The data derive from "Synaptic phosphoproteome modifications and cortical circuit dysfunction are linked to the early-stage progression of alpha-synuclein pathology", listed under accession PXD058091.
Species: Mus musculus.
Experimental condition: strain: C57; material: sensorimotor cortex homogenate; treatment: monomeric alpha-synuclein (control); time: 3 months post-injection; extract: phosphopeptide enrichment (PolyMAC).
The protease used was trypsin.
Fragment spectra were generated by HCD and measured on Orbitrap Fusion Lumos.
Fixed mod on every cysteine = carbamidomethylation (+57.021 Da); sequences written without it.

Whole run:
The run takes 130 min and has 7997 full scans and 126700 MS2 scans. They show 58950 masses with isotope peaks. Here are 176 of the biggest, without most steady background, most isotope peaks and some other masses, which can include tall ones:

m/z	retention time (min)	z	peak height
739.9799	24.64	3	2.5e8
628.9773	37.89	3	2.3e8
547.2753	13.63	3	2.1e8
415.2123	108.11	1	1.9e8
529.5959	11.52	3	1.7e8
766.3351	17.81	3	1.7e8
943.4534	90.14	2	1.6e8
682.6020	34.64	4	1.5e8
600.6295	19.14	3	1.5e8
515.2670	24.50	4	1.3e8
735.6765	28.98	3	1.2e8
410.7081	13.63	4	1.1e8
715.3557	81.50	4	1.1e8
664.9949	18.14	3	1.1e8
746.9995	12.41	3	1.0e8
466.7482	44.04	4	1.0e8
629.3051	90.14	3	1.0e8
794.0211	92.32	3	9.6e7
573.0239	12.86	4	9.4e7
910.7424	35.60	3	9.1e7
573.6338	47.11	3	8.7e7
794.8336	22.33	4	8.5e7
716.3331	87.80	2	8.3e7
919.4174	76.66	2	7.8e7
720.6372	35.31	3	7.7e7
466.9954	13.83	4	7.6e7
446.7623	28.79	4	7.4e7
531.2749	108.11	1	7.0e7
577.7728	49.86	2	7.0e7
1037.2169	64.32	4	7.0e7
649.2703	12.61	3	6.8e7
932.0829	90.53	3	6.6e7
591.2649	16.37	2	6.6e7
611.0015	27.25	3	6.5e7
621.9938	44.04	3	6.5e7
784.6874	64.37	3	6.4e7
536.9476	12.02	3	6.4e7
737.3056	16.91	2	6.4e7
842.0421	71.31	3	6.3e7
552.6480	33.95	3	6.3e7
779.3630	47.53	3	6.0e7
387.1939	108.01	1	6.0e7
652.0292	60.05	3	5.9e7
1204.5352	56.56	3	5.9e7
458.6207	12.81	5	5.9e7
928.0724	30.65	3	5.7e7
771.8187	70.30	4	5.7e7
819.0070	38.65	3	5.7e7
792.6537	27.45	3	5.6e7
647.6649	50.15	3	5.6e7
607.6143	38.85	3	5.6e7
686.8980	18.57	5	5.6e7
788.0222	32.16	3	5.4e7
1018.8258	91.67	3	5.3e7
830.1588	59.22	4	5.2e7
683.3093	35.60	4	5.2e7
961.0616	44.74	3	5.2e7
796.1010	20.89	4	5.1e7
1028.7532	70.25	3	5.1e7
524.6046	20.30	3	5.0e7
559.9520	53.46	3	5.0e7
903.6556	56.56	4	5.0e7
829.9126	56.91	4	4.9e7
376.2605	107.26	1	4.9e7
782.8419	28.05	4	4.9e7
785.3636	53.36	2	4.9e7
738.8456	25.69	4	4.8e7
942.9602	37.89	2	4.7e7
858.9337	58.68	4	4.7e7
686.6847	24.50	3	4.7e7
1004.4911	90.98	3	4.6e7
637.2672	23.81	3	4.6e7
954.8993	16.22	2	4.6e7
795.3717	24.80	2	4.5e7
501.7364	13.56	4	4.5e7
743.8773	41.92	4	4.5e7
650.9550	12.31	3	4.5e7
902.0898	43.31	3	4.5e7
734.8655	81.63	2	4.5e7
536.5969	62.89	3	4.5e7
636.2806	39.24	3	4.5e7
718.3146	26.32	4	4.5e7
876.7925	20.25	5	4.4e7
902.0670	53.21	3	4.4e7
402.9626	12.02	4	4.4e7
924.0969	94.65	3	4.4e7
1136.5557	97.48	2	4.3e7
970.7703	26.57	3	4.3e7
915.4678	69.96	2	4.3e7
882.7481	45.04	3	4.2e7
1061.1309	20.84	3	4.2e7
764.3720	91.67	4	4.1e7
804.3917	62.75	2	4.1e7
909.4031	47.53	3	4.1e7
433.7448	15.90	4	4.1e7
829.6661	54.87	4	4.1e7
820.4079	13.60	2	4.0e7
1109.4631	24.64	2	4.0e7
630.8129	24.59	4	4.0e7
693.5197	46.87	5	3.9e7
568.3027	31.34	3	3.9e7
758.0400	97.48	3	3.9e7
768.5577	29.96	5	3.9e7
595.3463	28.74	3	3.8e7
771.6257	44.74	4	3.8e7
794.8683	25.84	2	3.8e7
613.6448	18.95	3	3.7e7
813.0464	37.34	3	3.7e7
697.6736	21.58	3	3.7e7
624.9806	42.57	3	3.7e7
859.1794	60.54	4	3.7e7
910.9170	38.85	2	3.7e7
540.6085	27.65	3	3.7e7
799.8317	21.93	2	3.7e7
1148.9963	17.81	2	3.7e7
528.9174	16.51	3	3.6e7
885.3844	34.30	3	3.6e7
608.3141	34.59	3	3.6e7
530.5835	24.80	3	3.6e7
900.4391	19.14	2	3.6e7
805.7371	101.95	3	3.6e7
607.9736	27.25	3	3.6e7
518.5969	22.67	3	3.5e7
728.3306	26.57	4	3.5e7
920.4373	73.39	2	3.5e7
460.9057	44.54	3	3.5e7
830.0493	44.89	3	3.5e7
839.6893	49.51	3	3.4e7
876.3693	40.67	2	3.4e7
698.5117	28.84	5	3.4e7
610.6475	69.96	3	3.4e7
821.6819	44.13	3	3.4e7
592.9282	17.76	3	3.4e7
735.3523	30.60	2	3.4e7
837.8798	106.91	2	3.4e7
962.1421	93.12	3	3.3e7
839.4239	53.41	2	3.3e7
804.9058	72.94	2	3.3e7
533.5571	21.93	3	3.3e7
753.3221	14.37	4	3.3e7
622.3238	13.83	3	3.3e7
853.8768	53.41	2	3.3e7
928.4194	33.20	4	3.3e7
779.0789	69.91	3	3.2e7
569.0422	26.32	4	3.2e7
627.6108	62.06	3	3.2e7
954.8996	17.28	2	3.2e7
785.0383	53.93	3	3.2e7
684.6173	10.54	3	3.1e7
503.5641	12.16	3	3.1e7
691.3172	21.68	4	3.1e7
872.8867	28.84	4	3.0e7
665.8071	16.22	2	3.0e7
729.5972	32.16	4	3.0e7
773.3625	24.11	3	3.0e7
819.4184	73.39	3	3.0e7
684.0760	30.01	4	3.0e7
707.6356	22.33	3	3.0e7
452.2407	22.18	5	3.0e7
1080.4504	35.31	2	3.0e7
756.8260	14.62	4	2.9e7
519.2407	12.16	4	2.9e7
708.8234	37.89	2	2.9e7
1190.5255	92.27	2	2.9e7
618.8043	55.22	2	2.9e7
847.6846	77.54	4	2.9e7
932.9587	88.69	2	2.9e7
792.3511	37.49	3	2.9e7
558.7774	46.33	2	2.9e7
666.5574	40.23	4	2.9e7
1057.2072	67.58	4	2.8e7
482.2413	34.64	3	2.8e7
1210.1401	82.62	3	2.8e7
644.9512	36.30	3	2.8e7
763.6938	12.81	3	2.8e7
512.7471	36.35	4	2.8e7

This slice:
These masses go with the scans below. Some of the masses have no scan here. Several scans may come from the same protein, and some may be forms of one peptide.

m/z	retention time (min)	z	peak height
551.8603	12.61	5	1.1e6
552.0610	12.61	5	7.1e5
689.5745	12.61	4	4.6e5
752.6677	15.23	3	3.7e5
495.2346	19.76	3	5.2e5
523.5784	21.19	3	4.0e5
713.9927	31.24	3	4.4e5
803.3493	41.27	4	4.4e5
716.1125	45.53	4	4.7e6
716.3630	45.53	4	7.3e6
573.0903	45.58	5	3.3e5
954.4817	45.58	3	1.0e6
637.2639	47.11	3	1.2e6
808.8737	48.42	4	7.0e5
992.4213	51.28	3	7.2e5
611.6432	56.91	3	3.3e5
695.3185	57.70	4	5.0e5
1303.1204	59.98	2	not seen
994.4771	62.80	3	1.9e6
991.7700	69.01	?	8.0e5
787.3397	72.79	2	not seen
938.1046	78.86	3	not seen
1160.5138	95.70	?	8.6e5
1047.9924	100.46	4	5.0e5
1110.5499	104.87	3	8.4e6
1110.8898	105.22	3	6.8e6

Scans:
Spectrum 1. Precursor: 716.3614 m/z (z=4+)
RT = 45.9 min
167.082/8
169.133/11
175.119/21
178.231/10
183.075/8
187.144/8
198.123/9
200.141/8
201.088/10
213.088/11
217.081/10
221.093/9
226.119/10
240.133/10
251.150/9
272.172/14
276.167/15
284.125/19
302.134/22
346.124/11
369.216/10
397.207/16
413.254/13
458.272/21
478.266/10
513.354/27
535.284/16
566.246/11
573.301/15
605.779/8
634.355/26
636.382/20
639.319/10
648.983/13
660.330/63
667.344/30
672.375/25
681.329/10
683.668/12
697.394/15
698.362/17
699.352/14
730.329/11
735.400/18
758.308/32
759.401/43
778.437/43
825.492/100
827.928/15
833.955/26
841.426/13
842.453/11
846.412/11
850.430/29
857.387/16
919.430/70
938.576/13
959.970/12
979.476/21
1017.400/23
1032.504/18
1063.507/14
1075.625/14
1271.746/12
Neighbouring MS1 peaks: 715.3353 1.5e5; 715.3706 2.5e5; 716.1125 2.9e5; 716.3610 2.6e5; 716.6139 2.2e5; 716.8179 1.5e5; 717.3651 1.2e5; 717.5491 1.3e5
Proposed sequence: KSVYGVTDETQSQS(ph)PVHIPSQPIRK at M+1
Confidence: moderate, 80%
Lower-ranked matches: KSVYGVTDETQS(ph)QSPVHIPSQPIRK at M+1 [very low, 20%]
The doubt is over which residue is modified.
Peak annotations for the leading candidate: 198.12 is b(2)-H2O, 200.14 is y(3)-NH3++, 346.12 is int. TDE, 413.25 is y(7)++, 478.27 is b(4), 513.35 is y(4), 535.28 is b(5), 634.36 is b(6), 636.38 is y(11)++, 735.40 is b(7), 778.44 is y(14)-H3PO4++, 825.49 is y(7), 842.45 is y(15)-H3PO4++, 850.43 is b(8), 938.58 is y(8), 979.48 is b(9), 1063.51 is b(10)-NH3, 1075.63 is y(9), 1271.75 is y(11)

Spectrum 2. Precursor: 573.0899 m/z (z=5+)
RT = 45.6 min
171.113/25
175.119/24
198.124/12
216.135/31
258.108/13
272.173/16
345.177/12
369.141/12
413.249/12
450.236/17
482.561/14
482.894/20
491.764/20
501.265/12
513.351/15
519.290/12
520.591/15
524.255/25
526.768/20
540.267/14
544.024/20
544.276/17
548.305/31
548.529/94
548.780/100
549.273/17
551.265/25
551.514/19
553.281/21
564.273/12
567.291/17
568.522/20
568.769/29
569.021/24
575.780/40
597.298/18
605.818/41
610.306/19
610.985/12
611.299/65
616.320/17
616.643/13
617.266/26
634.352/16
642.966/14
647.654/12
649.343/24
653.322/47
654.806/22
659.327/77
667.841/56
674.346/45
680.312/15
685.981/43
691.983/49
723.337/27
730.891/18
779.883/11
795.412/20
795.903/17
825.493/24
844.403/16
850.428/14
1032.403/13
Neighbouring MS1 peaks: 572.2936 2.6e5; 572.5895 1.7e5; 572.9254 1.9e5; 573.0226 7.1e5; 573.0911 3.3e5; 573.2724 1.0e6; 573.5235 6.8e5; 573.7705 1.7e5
Proposed sequence: KSVYGVTDETQSQS(ph)PVHIPSQPIRK
Confidence: very low, 25%
Lower-ranked matches: KSVYGVTDETQS(ph)QSPVHIPSQPIRK [very low, 15%]; KSVYGVTDET(ph)QSQSPVHIPSQPIRK [very low, 15%]
The doubt is over which residue is modified.
Peak annotations for the leading candidate: 198.12 is b(2)-H2O, 216.14 is b(2), 413.25 is y(7)++, 513.35 is y(4), 634.35 is b(6), 825.49 is y(7), 850.43 is b(8)

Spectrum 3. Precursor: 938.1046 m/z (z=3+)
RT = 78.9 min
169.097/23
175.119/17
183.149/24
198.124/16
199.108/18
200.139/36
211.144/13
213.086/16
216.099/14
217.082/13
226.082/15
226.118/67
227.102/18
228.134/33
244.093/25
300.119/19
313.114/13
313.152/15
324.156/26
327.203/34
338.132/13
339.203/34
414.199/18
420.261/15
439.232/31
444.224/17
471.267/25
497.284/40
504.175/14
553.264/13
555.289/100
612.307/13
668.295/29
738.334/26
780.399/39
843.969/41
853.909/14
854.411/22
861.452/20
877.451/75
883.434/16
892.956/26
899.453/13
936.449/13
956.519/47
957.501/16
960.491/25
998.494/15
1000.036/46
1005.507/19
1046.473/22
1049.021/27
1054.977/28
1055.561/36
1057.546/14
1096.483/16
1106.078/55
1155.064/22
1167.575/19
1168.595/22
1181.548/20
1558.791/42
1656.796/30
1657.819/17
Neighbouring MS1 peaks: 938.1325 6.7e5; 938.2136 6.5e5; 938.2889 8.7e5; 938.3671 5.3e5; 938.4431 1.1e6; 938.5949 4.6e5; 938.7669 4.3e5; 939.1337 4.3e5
Proposed sequence: (ac)-MENSPDSPQPLELGVAAGRVS(ph)PPEGR
Confidence: high, 90%
Peak annotations: 175.12 is y(1), 228.13 is int. GVA, 300.12 is int. SPD, 313.15 is int. SPQ, 324.16 is int. PPE, 339.20 is int. QPL, 504.18 is b(4), 553.26 is y(10)++, 555.29 is y(5), 843.97 is y(17)-H3PO4++, 892.96 is y(17)++, 956.52 is y(19)-H3PO4++, 1000.04 is y(20)-H3PO4++, 1005.51 is y(19)++, 1049.02 is y(20)++, 1057.55 is y(21)-H3PO4++, 1106.08 is y(22)-H3PO4++, 1155.06 is y(22)++

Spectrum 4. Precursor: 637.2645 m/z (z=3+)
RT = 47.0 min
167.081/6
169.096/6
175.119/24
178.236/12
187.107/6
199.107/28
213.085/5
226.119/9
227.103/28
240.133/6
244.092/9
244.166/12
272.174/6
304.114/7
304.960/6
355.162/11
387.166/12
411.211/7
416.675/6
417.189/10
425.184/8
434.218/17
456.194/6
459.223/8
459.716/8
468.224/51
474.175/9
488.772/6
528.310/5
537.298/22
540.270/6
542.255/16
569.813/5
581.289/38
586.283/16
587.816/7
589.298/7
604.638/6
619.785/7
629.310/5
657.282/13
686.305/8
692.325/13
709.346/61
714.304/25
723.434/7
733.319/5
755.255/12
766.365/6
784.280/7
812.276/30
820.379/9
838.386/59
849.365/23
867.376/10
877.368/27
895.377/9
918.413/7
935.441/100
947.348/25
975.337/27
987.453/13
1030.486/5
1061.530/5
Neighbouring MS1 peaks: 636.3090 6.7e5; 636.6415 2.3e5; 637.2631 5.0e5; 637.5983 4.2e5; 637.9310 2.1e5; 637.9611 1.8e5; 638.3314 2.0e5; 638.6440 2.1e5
Proposed sequence: GQRS(ph)MDGYPEQFCVR
Confidence: very high, 99%
Peak annotations: 175.12 is y(1), 199.11 is int. PE-CO, 227.10 is int. PE, 355.16 is int. PEQ, 411.21 is b(4)-H3PO4, 417.19 is y(3)-NH3, 434.22 is y(3), 459.22 is y(7)-H2O++, 468.22 is y(7)++, 542.26 is b(5)-H3PO4, 581.29 is y(4), 657.28 is b(6)-H3PO4, 692.33 is y(5)-NH3, 709.35 is y(5), 714.30 is b(7)-H3PO4, 755.26 is b(6), 784.28 is a(7), 812.28 is b(7), 820.38 is y(6)-H2O, 838.39 is y(6), 877.37 is b(8)-H3PO4, 918.41 is y(7)-NH3, 935.44 is y(7), 947.35 is a(8), 975.34 is b(8)

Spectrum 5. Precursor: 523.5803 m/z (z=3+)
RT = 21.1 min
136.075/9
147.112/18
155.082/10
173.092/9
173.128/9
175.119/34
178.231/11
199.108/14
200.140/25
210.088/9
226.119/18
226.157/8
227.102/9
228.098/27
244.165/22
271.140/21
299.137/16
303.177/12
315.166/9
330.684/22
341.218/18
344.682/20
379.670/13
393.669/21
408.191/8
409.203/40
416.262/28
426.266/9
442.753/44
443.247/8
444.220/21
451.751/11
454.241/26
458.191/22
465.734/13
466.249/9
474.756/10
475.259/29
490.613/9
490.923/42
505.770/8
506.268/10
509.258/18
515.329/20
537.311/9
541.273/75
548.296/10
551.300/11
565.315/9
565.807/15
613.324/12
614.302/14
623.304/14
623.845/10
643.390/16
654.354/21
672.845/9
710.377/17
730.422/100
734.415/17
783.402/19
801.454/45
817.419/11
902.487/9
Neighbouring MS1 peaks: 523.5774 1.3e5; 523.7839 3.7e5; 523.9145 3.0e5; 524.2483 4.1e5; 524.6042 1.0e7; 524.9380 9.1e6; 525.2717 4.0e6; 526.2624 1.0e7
Proposed sequence: RVS(ph)EPHELPPGDR
Confidence: very high, 99%
Peak annotations: 175.12 is y(1), 271.14 is y(5)++, 344.68 is b(6)-H3PO4++, 393.67 is b(6)++, 409.20 is b(7)-H3PO4++, 444.22 is y(4), 454.24 is b(4)-H3PO4, 458.19 is b(7)++, 490.92 is precursor-H3PO4+++, 509.26 is y(9)++, 541.27 is y(5), 551.30 is b(5)-H3PO4, 654.35 is y(6), 783.40 is y(7)

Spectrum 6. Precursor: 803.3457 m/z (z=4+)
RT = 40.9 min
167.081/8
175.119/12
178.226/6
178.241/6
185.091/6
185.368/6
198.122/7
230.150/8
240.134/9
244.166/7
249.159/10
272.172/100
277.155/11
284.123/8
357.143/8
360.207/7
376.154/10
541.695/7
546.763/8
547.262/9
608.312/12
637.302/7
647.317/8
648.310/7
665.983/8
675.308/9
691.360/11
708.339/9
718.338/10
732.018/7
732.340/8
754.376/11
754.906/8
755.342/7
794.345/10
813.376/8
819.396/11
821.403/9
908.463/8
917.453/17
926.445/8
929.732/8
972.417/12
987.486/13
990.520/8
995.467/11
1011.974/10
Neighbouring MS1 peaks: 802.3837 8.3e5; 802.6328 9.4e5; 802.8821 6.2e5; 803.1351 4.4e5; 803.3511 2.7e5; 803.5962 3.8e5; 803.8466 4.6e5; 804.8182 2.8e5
Proposed sequence: AAKPCPTEAS(ph)PPAAS(ph)PSGDSSPPATAPYDPR
Confidence: very low, 35%
Lower-ranked matches: AAKPCPTEAS(ph)PPAASPSGDSS(ph)PPATAPYDPR [very low, 30%]; AAKPCPTEAS(ph)PPAASPSGDS(ph)SPPATAPYDPR [very low, 10%]; AAKPCPTEAS(ph)PPAASPS(ph)GDSSPPATAPYDPR [very low, 5%]
The doubt is over which residue is modified.
Peak annotations for the leading candidate: 175.12 is y(1), 240.13 is int. PAA, 272.17 is y(2), 357.14 is int. PSGD, 546.76 is b(11)-H3PO4++, 547.26 is b(11)-H3PO4++ 13C, 647.32 is y(5), 708.34 is b(7)-H2O, 718.34 is y(6), 819.40 is y(7), 926.45 is b(9), 987.49 is y(9), 995.47 is b(10)-H3PO4

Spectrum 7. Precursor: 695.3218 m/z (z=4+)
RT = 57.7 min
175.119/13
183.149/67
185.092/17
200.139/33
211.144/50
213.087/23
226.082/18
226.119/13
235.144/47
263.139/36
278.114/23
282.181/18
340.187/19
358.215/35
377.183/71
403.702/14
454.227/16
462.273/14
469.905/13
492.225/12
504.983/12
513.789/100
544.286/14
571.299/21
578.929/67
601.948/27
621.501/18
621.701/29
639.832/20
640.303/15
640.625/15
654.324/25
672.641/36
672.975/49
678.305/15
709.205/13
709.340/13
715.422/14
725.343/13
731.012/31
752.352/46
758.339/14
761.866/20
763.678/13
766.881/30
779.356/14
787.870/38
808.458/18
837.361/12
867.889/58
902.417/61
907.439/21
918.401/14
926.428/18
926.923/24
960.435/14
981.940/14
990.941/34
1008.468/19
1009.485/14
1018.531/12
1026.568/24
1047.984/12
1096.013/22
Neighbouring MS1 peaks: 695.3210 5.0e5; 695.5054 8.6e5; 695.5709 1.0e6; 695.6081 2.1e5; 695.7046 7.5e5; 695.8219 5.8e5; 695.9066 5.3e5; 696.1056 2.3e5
Proposed sequence: VYNIPLENYASGSDHLGS(ph)HERPDK
Confidence: low, 55%
Lower-ranked matches: VYNIPLENYAS(ph)GSDHLGSHERPDK [very low, 20%]; VYNIPLENYASGS(ph)DHLGSHERPDK [very low, 15%]
The doubt is over which residue is modified.
Peak annotations for the leading candidate: 235.14 is a(2), 263.14 is b(2), 340.19 is int. PLE, 377.18 is b(3), 454.23 is y(8)-H3PO4++, 752.35 is y(14)-H3PO4++, 763.68 is y(20)+++, 787.87 is y(15)-H3PO4++, 907.44 is y(8)-H3PO4, 918.40 is y(16)++, 926.43 is y(17)-H3PO4++, 926.92 is y(17)-H3PO4++ 13C, 990.94 is b(18)-NH3++, 1096.01 is y(20)-H3PO4++

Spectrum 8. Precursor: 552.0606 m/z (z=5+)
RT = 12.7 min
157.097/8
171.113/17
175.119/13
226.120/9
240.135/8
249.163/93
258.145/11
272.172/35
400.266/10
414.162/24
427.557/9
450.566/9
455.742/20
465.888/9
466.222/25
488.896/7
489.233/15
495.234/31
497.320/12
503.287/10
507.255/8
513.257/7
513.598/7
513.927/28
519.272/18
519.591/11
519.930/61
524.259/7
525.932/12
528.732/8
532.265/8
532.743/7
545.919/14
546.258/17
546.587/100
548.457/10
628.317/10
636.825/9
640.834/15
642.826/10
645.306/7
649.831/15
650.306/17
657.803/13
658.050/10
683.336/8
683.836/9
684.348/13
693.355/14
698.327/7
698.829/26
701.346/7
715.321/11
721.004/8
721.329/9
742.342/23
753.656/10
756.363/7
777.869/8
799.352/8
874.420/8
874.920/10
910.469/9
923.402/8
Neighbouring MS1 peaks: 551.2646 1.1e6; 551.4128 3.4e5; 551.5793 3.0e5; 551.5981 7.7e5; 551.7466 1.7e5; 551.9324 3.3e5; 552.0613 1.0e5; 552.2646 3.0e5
Proposed sequence: KGASREPGEEADKPS(ph)PEPGSGDPKPR at M+1
Confidence: low, 45%
Lower-ranked matches: KGAS(ph)REPGEEADKPSPEPGSGDPKPR at M+1 [very low, 10%]
The doubt is over which residue is modified.
Peak annotations for the leading candidate: 175.12 is y(1), 240.14 is b(3)-NH3, 249.16 is y(4)++, 272.17 is y(2), 400.27 is y(3), 414.16 is int. PGSGD, 455.74 is y(9)++, 497.32 is y(4), 532.27 is precursor-H3PO4^5, 548.46 is precursor-NH3^5, 715.32 is b(21)+++, 753.66 is b(22)+++, 874.42 is b(17)-H3PO4++, 874.92 is b(17)-H3PO4++ 13C, 910.47 is y(9), 923.40 is b(17)++

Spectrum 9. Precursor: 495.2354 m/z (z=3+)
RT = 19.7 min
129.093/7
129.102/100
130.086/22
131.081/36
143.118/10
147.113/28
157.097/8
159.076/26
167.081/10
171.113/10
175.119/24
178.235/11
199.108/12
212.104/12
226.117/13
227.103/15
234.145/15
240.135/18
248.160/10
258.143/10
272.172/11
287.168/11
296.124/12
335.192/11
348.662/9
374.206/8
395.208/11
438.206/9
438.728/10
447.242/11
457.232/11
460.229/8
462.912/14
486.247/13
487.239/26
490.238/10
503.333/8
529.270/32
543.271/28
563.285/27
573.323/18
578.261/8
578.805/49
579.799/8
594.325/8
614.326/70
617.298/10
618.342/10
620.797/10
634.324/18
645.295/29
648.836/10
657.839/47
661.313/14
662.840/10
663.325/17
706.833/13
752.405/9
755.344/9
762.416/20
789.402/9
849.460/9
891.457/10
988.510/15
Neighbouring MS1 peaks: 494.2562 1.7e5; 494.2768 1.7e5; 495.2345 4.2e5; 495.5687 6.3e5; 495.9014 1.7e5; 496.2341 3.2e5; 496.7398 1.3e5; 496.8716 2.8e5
Proposed sequence: ASAVS(ph)PEKAPMTSK
Confidence: very high, 99%
Peak annotations: 129.10 is y(1)-H2O, 130.09 is y(1)-NH3, 131.08 is a(2), 143.12 is int. AV-CO, 147.11 is y(1), 159.08 is b(2), 171.11 is int. AV, 199.11 is int. PE-CO, 212.10 is b(3)-H2O, 227.10 is int. PE, 234.15 is y(2), 240.14 is int. EK-H2O, 258.14 is int. EK, 335.19 is y(3), 486.25 is y(9)-NH3++, 529.27 is y(10)-H3PO4++, 563.29 is y(5), 578.26 is y(10)++, 578.81 is y(11)-H3PO4++, 614.33 is y(12)-H3PO4++, 617.30 is y(6)-NH3, 634.32 is y(6), 657.84 is y(13)-H3PO4++, 706.83 is y(13)++, 752.41 is b(8)-H3PO4, 762.42 is y(7), 891.46 is y(8), 988.51 is y(9)

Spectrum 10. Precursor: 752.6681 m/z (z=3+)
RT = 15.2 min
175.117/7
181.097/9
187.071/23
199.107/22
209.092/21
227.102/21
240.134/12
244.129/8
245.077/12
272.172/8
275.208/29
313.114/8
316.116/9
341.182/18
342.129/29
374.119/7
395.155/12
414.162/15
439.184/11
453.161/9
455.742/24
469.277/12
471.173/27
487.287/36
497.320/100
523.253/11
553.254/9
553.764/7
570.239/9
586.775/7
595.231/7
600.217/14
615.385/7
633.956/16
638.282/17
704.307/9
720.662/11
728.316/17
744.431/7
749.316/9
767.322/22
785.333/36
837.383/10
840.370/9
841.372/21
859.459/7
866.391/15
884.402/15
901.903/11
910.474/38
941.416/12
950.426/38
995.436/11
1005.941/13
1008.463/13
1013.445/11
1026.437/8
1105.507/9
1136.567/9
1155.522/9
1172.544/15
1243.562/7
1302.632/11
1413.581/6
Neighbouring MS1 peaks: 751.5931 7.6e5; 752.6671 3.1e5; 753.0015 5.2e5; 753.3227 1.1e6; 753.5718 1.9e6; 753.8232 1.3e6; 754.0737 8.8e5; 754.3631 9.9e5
Proposed sequence: EPGEEADKPS(ph)PEPGSGDPKPR
Confidence: high, 90%
Peak annotations: 175.12 is y(1), 199.11 is a(2), 209.09 is b(2)-H2O, 227.10 is b(2), 272.17 is y(2), 316.12 is int. GEE, 341.18 is int. DKP, 395.16 is b(4)-H2O, 414.16 is int. PGSGD, 455.74 is y(9)++, 497.32 is y(4), 595.23 is b(6)-H2O, 910.47 is y(9), 1136.57 is y(11), 1302.63 is y(13)-H3PO4

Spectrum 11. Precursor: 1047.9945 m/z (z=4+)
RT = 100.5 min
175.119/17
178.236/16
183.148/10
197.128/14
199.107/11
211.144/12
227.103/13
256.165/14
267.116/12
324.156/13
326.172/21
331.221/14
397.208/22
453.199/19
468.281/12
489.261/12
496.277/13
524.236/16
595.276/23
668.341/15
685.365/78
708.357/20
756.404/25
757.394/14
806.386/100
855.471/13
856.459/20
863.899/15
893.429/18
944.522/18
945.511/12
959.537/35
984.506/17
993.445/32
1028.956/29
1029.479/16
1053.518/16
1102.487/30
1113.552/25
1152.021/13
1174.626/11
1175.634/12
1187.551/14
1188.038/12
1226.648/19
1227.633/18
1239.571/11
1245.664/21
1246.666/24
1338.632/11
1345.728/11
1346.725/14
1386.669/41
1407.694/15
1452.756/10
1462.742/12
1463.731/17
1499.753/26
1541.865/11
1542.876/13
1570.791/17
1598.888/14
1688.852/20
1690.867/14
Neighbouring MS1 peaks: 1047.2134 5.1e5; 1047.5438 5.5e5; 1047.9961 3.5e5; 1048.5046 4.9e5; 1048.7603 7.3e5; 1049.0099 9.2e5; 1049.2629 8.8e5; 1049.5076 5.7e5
Proposed sequence: APLDVPES(ph)PKPFSQIQAVFAGSDDPFATALSMSEMDRR at M+1
Confidence: moderate, 70%
Lower-ranked matches: APLDVPESPKPFS(ph)QIQAVFAGSDDPFATALSMSEMDRR at M+1 [very low, 15%]
The doubt is over which residue is modified.
Peak annotations for the leading candidate: 175.12 is y(1), 326.17 is int. PLD, 331.22 is y(2), 397.21 is b(4), 468.28 is a(5), 496.28 is b(5), 685.37 is int. PKPFSQ, 806.39 is y(14)++, 863.90 is y(15)++, 993.45 is y(18)++, 1028.96 is y(19)++, 1102.49 is y(20)++, 1152.02 is y(21)++, 1187.55 is y(22)++, 1338.63 is b(37)+++

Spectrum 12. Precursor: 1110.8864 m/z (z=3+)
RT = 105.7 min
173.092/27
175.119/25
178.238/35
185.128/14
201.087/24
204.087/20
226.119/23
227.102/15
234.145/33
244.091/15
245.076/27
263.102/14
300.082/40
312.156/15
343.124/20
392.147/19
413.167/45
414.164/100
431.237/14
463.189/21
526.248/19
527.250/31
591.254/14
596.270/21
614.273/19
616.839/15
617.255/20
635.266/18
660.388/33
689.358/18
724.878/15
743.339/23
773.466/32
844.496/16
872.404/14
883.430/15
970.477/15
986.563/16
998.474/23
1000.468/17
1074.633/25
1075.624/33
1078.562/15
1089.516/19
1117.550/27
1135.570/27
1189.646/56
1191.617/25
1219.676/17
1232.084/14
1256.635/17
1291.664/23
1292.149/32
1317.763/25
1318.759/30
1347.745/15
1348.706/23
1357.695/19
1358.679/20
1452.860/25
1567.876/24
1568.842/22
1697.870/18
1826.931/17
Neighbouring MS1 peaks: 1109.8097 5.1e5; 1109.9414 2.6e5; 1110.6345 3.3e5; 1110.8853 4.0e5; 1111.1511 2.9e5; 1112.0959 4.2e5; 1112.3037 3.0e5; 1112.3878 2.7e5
Proposed sequence: TAFDEAIAELDTLN(deam)EESYKDSTLIMQLLR
Confidence: very low, 30%
Peak annotations: 173.09 is b(2), 175.12 is y(1), 392.15 is int. FDE, 617.26 is b(6)-H2O, 635.27 is b(6), 660.39 is y(5), 773.47 is y(6), 1074.63 is y(9), 1135.57 is y(19)++, 1189.65 is y(10), 1256.64 is y(21)++, 1292.15 is y(22)++, 1317.76 is y(11), 1318.76 is y(11) 13C, 1348.71 is y(23)++, 1567.88 is y(13)

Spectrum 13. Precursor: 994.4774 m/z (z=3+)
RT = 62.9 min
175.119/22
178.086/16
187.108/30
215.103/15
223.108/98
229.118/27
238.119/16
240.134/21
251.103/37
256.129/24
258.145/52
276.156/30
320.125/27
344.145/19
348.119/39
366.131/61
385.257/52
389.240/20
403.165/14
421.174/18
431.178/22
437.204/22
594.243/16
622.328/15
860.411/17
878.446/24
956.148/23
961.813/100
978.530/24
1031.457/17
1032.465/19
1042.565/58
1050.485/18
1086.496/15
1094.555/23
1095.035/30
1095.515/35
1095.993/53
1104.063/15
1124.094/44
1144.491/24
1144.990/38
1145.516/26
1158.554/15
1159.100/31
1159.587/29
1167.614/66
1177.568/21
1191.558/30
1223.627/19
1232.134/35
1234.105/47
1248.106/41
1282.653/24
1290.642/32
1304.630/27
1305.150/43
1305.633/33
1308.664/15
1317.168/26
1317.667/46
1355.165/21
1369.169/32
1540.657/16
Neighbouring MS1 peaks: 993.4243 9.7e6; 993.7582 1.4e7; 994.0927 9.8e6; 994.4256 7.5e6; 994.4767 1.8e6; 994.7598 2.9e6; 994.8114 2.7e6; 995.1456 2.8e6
Proposed sequence: SYS(ph)TESYGASQTRPVSARPTMAALLEK
Confidence: high, 85%
Peak annotations: 187.11 is int. VS, 223.11 is a(2), 251.10 is b(2), 258.15 is y(2)-H2O, 276.16 is y(2), 320.13 is b(3)-H3PO4, 389.24 is y(3), 421.17 is b(4)-H3PO4, 961.81 is precursor-H3PO4+++, 978.53 is y(18)++, 1042.57 is y(20)++, 1124.09 is y(21)++, 1159.10 is y(22)-NH3++, 1167.61 is y(22)++, 1191.56 is b(23)-H3PO4++, 1223.63 is y(23)-NH3++, 1232.13 is y(23)++, 1248.11 is b(24)-H3PO4++, 1282.65 is y(24)++, 1304.63 is b(25)-H3PO4++, 1317.17 is y(25)-H3PO4++, 1317.67 is y(25)-H3PO4++ 13C, 1369.17 is b(26)-H3PO4++

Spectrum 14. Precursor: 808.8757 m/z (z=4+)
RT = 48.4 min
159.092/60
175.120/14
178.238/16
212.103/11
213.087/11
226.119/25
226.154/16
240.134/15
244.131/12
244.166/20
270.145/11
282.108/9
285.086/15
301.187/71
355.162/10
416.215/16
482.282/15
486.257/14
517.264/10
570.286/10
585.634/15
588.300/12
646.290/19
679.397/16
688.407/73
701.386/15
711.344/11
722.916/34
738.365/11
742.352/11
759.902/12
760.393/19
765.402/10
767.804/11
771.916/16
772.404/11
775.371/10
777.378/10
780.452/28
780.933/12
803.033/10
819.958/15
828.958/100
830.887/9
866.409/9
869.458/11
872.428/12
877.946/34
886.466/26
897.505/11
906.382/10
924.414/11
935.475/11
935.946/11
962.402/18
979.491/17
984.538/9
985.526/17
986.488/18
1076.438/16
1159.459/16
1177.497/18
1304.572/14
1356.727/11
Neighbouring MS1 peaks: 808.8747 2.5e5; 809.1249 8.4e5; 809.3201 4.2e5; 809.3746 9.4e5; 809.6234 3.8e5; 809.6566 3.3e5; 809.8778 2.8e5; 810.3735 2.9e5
Proposed sequence: DKELCGGSDNTWDPDS(ph)PPRKPVIATN(deam)GPK
Confidence: moderate, 80%
Peak annotations: 159.09 is immonium W, 213.09 is int. DP, 226.12 is b(2)-H2O, 226.15 is y(2)-H2O, 244.13 is b(2), 244.17 is y(2), 301.19 is y(3), 355.16 is b(3)-H2O, 416.22 is y(4), 486.26 is b(4), 517.26 is y(5), 570.29 is y(6)-H2O, 585.63 is y(16)+++, 588.30 is y(6), 646.29 is b(5), 679.40 is y(13)-H2O++, 688.41 is y(13)++, 701.39 is y(7), 722.92 is y(14)-H3PO4++, 771.92 is y(14)++, 828.96 is y(16)-H3PO4++, 877.95 is y(16)++, 886.47 is y(17)-H3PO4++, 897.51 is y(9), 935.48 is y(17)++, 962.40 is b(9), 1076.44 is b(10), 1159.46 is b(11)-H2O, 1177.50 is b(11)

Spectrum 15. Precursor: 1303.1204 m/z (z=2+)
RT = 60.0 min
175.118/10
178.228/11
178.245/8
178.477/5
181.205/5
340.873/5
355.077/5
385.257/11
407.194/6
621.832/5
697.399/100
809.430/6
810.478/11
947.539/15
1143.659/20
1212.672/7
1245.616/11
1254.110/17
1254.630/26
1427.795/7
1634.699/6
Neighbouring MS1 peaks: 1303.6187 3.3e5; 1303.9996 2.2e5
Proposed sequence: SVYGVTDETQSQS(ph)PVHIPSQPIR
Confidence: moderate, 80%
Lower-ranked matches: SVYGVTDETQS(ph)QSPVHIPSQPIR [very low, 5%]
The doubt is over which residue is modified.
Peak annotations for the leading candidate: 175.12 is y(1), 385.26 is y(3), 407.19 is b(4), 697.40 is y(6), 810.48 is y(7), 947.54 is y(8), 1143.66 is y(10), 1212.67 is y(11)-H3PO4, 1254.11 is precursor-H3PO4++

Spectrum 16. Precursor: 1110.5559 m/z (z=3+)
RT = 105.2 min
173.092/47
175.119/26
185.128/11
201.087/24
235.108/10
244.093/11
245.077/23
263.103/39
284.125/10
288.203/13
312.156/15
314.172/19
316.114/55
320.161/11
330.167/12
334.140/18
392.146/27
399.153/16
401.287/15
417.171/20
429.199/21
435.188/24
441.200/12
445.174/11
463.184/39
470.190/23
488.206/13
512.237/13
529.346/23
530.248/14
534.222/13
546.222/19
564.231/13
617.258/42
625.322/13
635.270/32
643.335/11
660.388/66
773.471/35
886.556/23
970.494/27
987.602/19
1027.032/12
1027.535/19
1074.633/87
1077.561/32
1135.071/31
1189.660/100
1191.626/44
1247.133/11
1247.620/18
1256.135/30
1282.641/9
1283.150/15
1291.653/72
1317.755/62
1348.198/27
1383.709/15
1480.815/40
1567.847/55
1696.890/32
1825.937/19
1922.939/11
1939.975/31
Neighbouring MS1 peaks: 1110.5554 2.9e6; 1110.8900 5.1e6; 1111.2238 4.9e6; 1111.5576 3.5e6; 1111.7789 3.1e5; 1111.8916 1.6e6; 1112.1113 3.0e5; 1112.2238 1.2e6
Proposed sequence: TAFDEAIAELDTLNEESYKDSTLIMQLLR
Confidence: very high, 99%
Peak annotations: 173.09 is b(2), 175.12 is y(1), 185.13 is int. AI, 201.09 is int. EA, 235.11 is int. FD-CO, 244.09 is int. NE, 245.08 is int. DE, 263.10 is int. FD, 288.20 is y(2), 312.16 is int. LDT-H2O, 314.17 is int. EAI, 316.11 is int. DEA, 320.16 is b(3), 330.17 is int. LDT, 334.14 is int. AFD, 392.15 is int. FDE, 401.29 is y(3), 429.20 is int. DEAI, 435.19 is b(4), 463.18 is int. AFDE, 529.35 is y(4), 546.22 is b(5)-H2O, 564.23 is b(5), 617.26 is b(6)-H2O, 635.27 is b(6), 660.39 is y(5), 773.47 is y(6), 886.56 is y(7), 970.49 is y(16)++, 987.60 is y(8), 1027.03 is y(17)++, 1027.54 is y(17)++ 13C, 1074.63 is y(9), 1077.56 is y(18)++, 1135.07 is y(19)++, 1189.66 is y(10), 1247.13 is y(21)-H2O++, 1247.62 is y(21)-NH3++, 1256.14 is y(21)++, 1282.64 is y(22)-H2O++, 1283.15 is y(22)-NH3++, 1291.65 is y(22)++, 1317.76 is y(11), 1348.20 is y(23)++, 1383.71 is y(24)++, 1480.82 is y(12), 1567.85 is y(13), 1696.89 is y(14), 1825.94 is y(15), 1922.94 is y(16)-NH3, 1939.98 is y(16)

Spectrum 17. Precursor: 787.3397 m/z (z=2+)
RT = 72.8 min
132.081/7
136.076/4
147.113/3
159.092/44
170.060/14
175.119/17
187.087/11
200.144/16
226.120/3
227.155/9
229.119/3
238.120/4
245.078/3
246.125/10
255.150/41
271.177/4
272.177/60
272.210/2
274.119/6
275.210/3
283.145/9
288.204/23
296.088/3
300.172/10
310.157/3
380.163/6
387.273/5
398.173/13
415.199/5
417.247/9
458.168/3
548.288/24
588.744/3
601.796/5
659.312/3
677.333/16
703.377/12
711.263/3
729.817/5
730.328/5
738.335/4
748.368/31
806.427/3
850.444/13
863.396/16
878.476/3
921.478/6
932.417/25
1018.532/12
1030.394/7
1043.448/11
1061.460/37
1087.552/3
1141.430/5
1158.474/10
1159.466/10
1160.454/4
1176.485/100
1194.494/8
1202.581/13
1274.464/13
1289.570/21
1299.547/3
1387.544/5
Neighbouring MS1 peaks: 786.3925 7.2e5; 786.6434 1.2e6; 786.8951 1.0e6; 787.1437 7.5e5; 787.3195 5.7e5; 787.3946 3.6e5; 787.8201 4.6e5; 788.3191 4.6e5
Proposed sequence: SWDS(ph)PAFSNDVIR
Confidence: very high, 98%
Peak annotations: 159.09 is immonium W, 175.12 is y(1), 246.13 is a(2), 271.18 is y(2)-NH3, 274.12 is b(2), 288.20 is y(2), 387.27 is y(3), 458.17 is b(4)-H3PO4, 601.80 is y(11)-H3PO4++, 703.38 is y(6), 850.44 is y(7), 921.48 is y(8), 1018.53 is y(9), 1087.55 is y(10)-H3PO4, 1202.58 is y(11)-H3PO4

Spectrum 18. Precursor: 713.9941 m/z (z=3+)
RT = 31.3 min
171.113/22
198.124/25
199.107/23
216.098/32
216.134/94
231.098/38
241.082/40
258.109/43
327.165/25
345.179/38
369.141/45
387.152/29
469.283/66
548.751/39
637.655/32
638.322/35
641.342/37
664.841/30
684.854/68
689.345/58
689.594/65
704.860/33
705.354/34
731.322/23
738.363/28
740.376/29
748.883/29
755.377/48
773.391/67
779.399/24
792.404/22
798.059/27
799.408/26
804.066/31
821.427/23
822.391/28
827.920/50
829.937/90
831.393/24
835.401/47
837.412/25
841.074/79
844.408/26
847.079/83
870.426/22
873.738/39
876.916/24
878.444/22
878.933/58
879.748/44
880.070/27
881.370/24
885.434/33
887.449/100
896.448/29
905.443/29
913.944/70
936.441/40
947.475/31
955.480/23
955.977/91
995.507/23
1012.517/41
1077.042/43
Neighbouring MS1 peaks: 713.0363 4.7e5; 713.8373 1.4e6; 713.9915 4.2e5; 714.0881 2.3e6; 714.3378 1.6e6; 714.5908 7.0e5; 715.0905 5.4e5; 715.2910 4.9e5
Proposed sequence: NTGN(deam)GTQSS(ph)MGSPLTRPTPR
Confidence: high, 85%
Peak annotations: 216.10 is b(2), 469.28 is y(8)++, 641.34 is y(12)-H3PO4++, 684.85 is y(13)-H3PO4++, 748.88 is y(14)-H3PO4++, 799.41 is y(15)-H3PO4++, 827.92 is y(16)-H3PO4++, 876.92 is y(16)++, 885.43 is y(17)-H3PO4++, 913.94 is y(18)-H3PO4++

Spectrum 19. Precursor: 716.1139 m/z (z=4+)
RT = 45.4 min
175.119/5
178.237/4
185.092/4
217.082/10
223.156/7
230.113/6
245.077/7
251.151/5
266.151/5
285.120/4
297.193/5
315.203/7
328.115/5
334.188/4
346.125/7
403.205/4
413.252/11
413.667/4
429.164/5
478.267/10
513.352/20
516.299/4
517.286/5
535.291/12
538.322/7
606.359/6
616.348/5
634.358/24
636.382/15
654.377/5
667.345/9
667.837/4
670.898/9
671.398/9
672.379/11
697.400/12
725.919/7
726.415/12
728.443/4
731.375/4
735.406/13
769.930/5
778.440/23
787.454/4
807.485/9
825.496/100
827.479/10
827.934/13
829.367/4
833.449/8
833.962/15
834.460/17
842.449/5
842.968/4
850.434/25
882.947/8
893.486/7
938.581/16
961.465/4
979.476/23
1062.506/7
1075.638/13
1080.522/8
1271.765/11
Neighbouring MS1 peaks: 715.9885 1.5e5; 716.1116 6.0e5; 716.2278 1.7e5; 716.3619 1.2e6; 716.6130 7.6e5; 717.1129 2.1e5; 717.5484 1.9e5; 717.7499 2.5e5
Proposed sequence: KSVYGVTDETQSQS(ph)PVHIPSQPIRK
Confidence: high, 95%
Peak annotations: 185.09 is int. PS, 217.08 is int. TD, 223.16 is int. HI-CO, 230.11 is int. TQ, 245.08 is int. DE, 251.15 is int. HI, 297.19 is b(3)-H2O, 315.20 is b(3), 328.12 is int. TDE-H2O, 334.19 is int. PVH, 346.13 is int. TDE, 413.25 is y(7)++, 478.27 is b(4), 513.35 is y(4), 535.29 is b(5), 538.32 is y(9)++, 606.36 is a(6), 616.35 is b(6)-H2O, 634.36 is b(6), 636.38 is y(11)++, 670.90 is y(12)-H3PO4++, 671.40 is y(12)-H3PO4++ 13C, 728.44 is y(6), 735.41 is b(7), 778.44 is y(14)-H3PO4++, 807.49 is y(7)-H2O, 825.50 is y(7), 850.43 is b(8), 882.95 is y(15)-NH3++, 938.58 is y(8), 961.47 is b(9)-H2O, 979.48 is b(9), 1062.51 is b(10)-H2O, 1075.64 is y(9), 1080.52 is b(10), 1271.77 is y(11)

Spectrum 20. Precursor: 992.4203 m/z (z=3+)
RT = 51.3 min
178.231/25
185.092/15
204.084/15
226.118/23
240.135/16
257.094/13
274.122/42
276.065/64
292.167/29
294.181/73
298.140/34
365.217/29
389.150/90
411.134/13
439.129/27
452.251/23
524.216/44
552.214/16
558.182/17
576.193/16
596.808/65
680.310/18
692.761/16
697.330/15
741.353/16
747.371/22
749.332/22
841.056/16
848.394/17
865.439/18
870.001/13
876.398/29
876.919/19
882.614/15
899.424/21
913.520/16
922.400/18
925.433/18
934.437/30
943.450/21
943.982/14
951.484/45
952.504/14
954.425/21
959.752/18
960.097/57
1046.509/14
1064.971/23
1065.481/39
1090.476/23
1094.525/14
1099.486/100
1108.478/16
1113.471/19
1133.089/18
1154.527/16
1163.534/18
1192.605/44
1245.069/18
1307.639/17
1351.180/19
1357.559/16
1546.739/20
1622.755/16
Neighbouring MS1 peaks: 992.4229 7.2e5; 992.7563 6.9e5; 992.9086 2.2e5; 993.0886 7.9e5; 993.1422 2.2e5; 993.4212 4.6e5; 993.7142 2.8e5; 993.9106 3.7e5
Proposed sequence: ICDYKS(ph)FDDEESVDGNRPSSAASAFK
Confidence: very high, 98%
Peak annotations: 185.09 is int. PS, 274.12 is b(2), 276.07 is int. CD, 292.17 is int. YK, 294.18 is y(2), 365.22 is y(3), 389.15 is b(3), 439.13 is int. CDY, 452.25 is y(4), 524.22 is a(4), 552.21 is b(4), 596.81 is y(12)++, 680.31 is b(5), 692.76 is b(11)-H3PO4++, 747.37 is y(15)++, 749.33 is b(6)-H3PO4, 865.44 is y(9), 876.40 is y(17)++, 959.75 is precursor-H3PO4+++, 1064.97 is y(20)++, 1065.48 is y(20)++ 13C, 1099.49 is y(21)-H3PO4++, 1163.53 is y(22)-H3PO4++, 1192.61 is y(12), 1245.07 is y(23)-H3PO4++, 1307.64 is y(13), 1622.76 is y(16)

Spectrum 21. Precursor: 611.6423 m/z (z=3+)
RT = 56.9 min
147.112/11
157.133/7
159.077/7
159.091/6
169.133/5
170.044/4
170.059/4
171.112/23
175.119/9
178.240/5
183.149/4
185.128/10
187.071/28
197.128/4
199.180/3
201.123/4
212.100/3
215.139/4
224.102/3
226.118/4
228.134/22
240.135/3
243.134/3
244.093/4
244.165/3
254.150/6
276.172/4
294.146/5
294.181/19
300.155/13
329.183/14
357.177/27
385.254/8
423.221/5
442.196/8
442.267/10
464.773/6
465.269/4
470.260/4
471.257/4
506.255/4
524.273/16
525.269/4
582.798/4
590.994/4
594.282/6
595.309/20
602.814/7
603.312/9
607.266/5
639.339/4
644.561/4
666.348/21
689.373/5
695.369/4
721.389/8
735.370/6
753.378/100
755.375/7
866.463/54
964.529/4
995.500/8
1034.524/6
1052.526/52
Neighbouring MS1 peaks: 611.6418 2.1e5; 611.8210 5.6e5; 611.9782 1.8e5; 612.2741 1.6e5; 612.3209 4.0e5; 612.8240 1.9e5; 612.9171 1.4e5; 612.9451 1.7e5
Proposed sequence: no reliable match

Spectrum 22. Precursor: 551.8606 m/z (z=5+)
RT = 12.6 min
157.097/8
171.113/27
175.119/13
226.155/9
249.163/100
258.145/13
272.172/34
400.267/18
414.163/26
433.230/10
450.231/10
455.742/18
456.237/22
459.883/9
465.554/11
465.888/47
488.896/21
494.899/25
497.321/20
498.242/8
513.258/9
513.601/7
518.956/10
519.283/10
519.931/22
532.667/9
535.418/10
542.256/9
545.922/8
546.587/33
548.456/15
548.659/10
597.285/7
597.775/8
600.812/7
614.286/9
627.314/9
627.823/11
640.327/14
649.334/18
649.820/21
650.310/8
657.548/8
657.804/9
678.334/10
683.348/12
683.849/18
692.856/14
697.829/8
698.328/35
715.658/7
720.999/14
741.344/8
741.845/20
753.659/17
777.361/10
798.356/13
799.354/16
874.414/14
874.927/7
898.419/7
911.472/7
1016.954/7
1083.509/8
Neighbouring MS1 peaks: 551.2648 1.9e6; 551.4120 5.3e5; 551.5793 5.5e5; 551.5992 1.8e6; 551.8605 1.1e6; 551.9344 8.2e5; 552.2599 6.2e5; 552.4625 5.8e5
Relative to scan 10, the neutral mass is about 499.28 Da heavier. Recurring here: that scan's y(1), y(2), y(4) and y(9)++.
Proposed sequence: KGASREPGEEADKPS(ph)PEPGSGDPKPR
Confidence: high, 90%
Peak annotations: 175.12 is y(1), 249.16 is y(4)++, 272.17 is y(2), 400.27 is y(3), 414.16 is int. PGSGD, 455.74 is y(9)++, 497.32 is y(4), 548.46 is precursor-NH3^5, 548.66 is precursor-NH3^5 13C, 614.29 is b(12)++, 678.33 is b(13)++, 753.66 is b(22)+++, 874.41 is b(17)-H3PO4++

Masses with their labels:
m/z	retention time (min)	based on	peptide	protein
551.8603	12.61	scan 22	KGASREPGEEADKPS(ph)PEPGSGDPKPR	Ogfrl1
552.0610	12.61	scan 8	KGASREPGEEADKPS(ph)PEPGSGDPKPR at M+1 (only a guess)	Ogfrl1, if the peptide is right
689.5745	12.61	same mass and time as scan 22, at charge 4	KGASREPGEEADKPS(ph)PEPGSGDPKPR	Ogfrl1
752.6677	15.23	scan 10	EPGEEADKPS(ph)PEPGSGDPKPR	Ogfrl1
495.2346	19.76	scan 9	ASAVS(ph)PEKAPMTSK	Tcof1
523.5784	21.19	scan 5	RVS(ph)EPHELPPGDR	Lrrc7
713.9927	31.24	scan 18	NTGN(deam)GTQSS(ph)MGSPLTRPTPR	Clasp2
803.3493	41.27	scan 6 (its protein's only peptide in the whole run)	AAKPCPTEAS(ph)PPAAS(ph)PSGDSSPPATAPYDPR (only a guess)	Zc3h4, if the peptide is right (rests on one peptide)
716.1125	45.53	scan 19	KSVYGVTDETQSQS(ph)PVHIPSQPIRK	Rgs6
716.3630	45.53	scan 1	KSVYGVTDETQSQS(ph)PVHIPSQPIRK at M+1 (site uncertain)	Rgs6
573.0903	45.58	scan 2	KSVYGVTDETQSQS(ph)PVHIPSQPIRK (only a guess)	Rgs6, if the peptide is right
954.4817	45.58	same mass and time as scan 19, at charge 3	KSVYGVTDETQSQS(ph)PVHIPSQPIRK	Rgs6
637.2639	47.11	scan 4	GQRS(ph)MDGYPEQFCVR	Lrrc7
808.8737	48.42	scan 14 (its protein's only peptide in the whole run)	DKELCGGSDNTWDPDS(ph)PPRKPVIATN(deam)GPK (uncertain)	Ankrd34b, if the peptide is right (rests on one peptide)
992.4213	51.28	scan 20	ICDYKS(ph)FDDEESVDGNRPSSAASAFK	Clasp2
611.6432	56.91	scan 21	not assigned	-
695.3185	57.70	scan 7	VYNIPLENYASGSDHLGS(ph)HERPDK (site uncertain)	Lrrc7
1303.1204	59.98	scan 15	SVYGVTDETQSQS(ph)PVHIPSQPIR (site uncertain)	Rgs6
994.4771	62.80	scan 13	SYS(ph)TESYGASQTRPVSARPTMAALLEK	Lrrc7
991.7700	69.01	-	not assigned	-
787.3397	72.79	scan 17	SWDS(ph)PAFSNDVIR	Iqsec1
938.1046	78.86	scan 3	(ac)-MENSPDSPQPLELGVAAGRVS(ph)PPEGR	Mindy2
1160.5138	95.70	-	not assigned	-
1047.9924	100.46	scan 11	APLDVPES(ph)PKPFSQIQAVFAGSDDPFATALSMSEMDRR at M+1 (site uncertain)	Trappc12
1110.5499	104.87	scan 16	TAFDEAIAELDTLNEESYKDSTLIMQLLR	Ywhab
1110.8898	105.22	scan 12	TAFDEAIAELDTLN(deam)EESYKDSTLIMQLLR (only a guess)	Ywhab, if the peptide is right

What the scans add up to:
- Scans 1, 15 and 19: 2 peptides of Regulator of G-protein signaling 6 (Rgs6, Q9Z2H2). These scans cover residues 231-255 of its 472 residues. Scan 2 may belong here too.
- Scans 4, 5, 7 and 13: 4 peptides of Leucine-rich repeat-containing protein 7 (Lrrc7, Q80TE7). These scans cover residues 960-983, 1130-1142, 1204-1230 and 1389-1403 of its 1490 residues.
- Scans 10 and 22: 2 peptides of Opioid growth factor receptor-like protein 1 (Ogfrl1, Q8VE52). These scans cover residues 368-393 of its 464 residues. Scan 8 may belong here too.
- Scans 18 and 20: 2 peptides of CLIP-associating protein 2 (Clasp2, Q8BRT1). These scans cover residues 9-34 and 873-892 of its 1286 residues.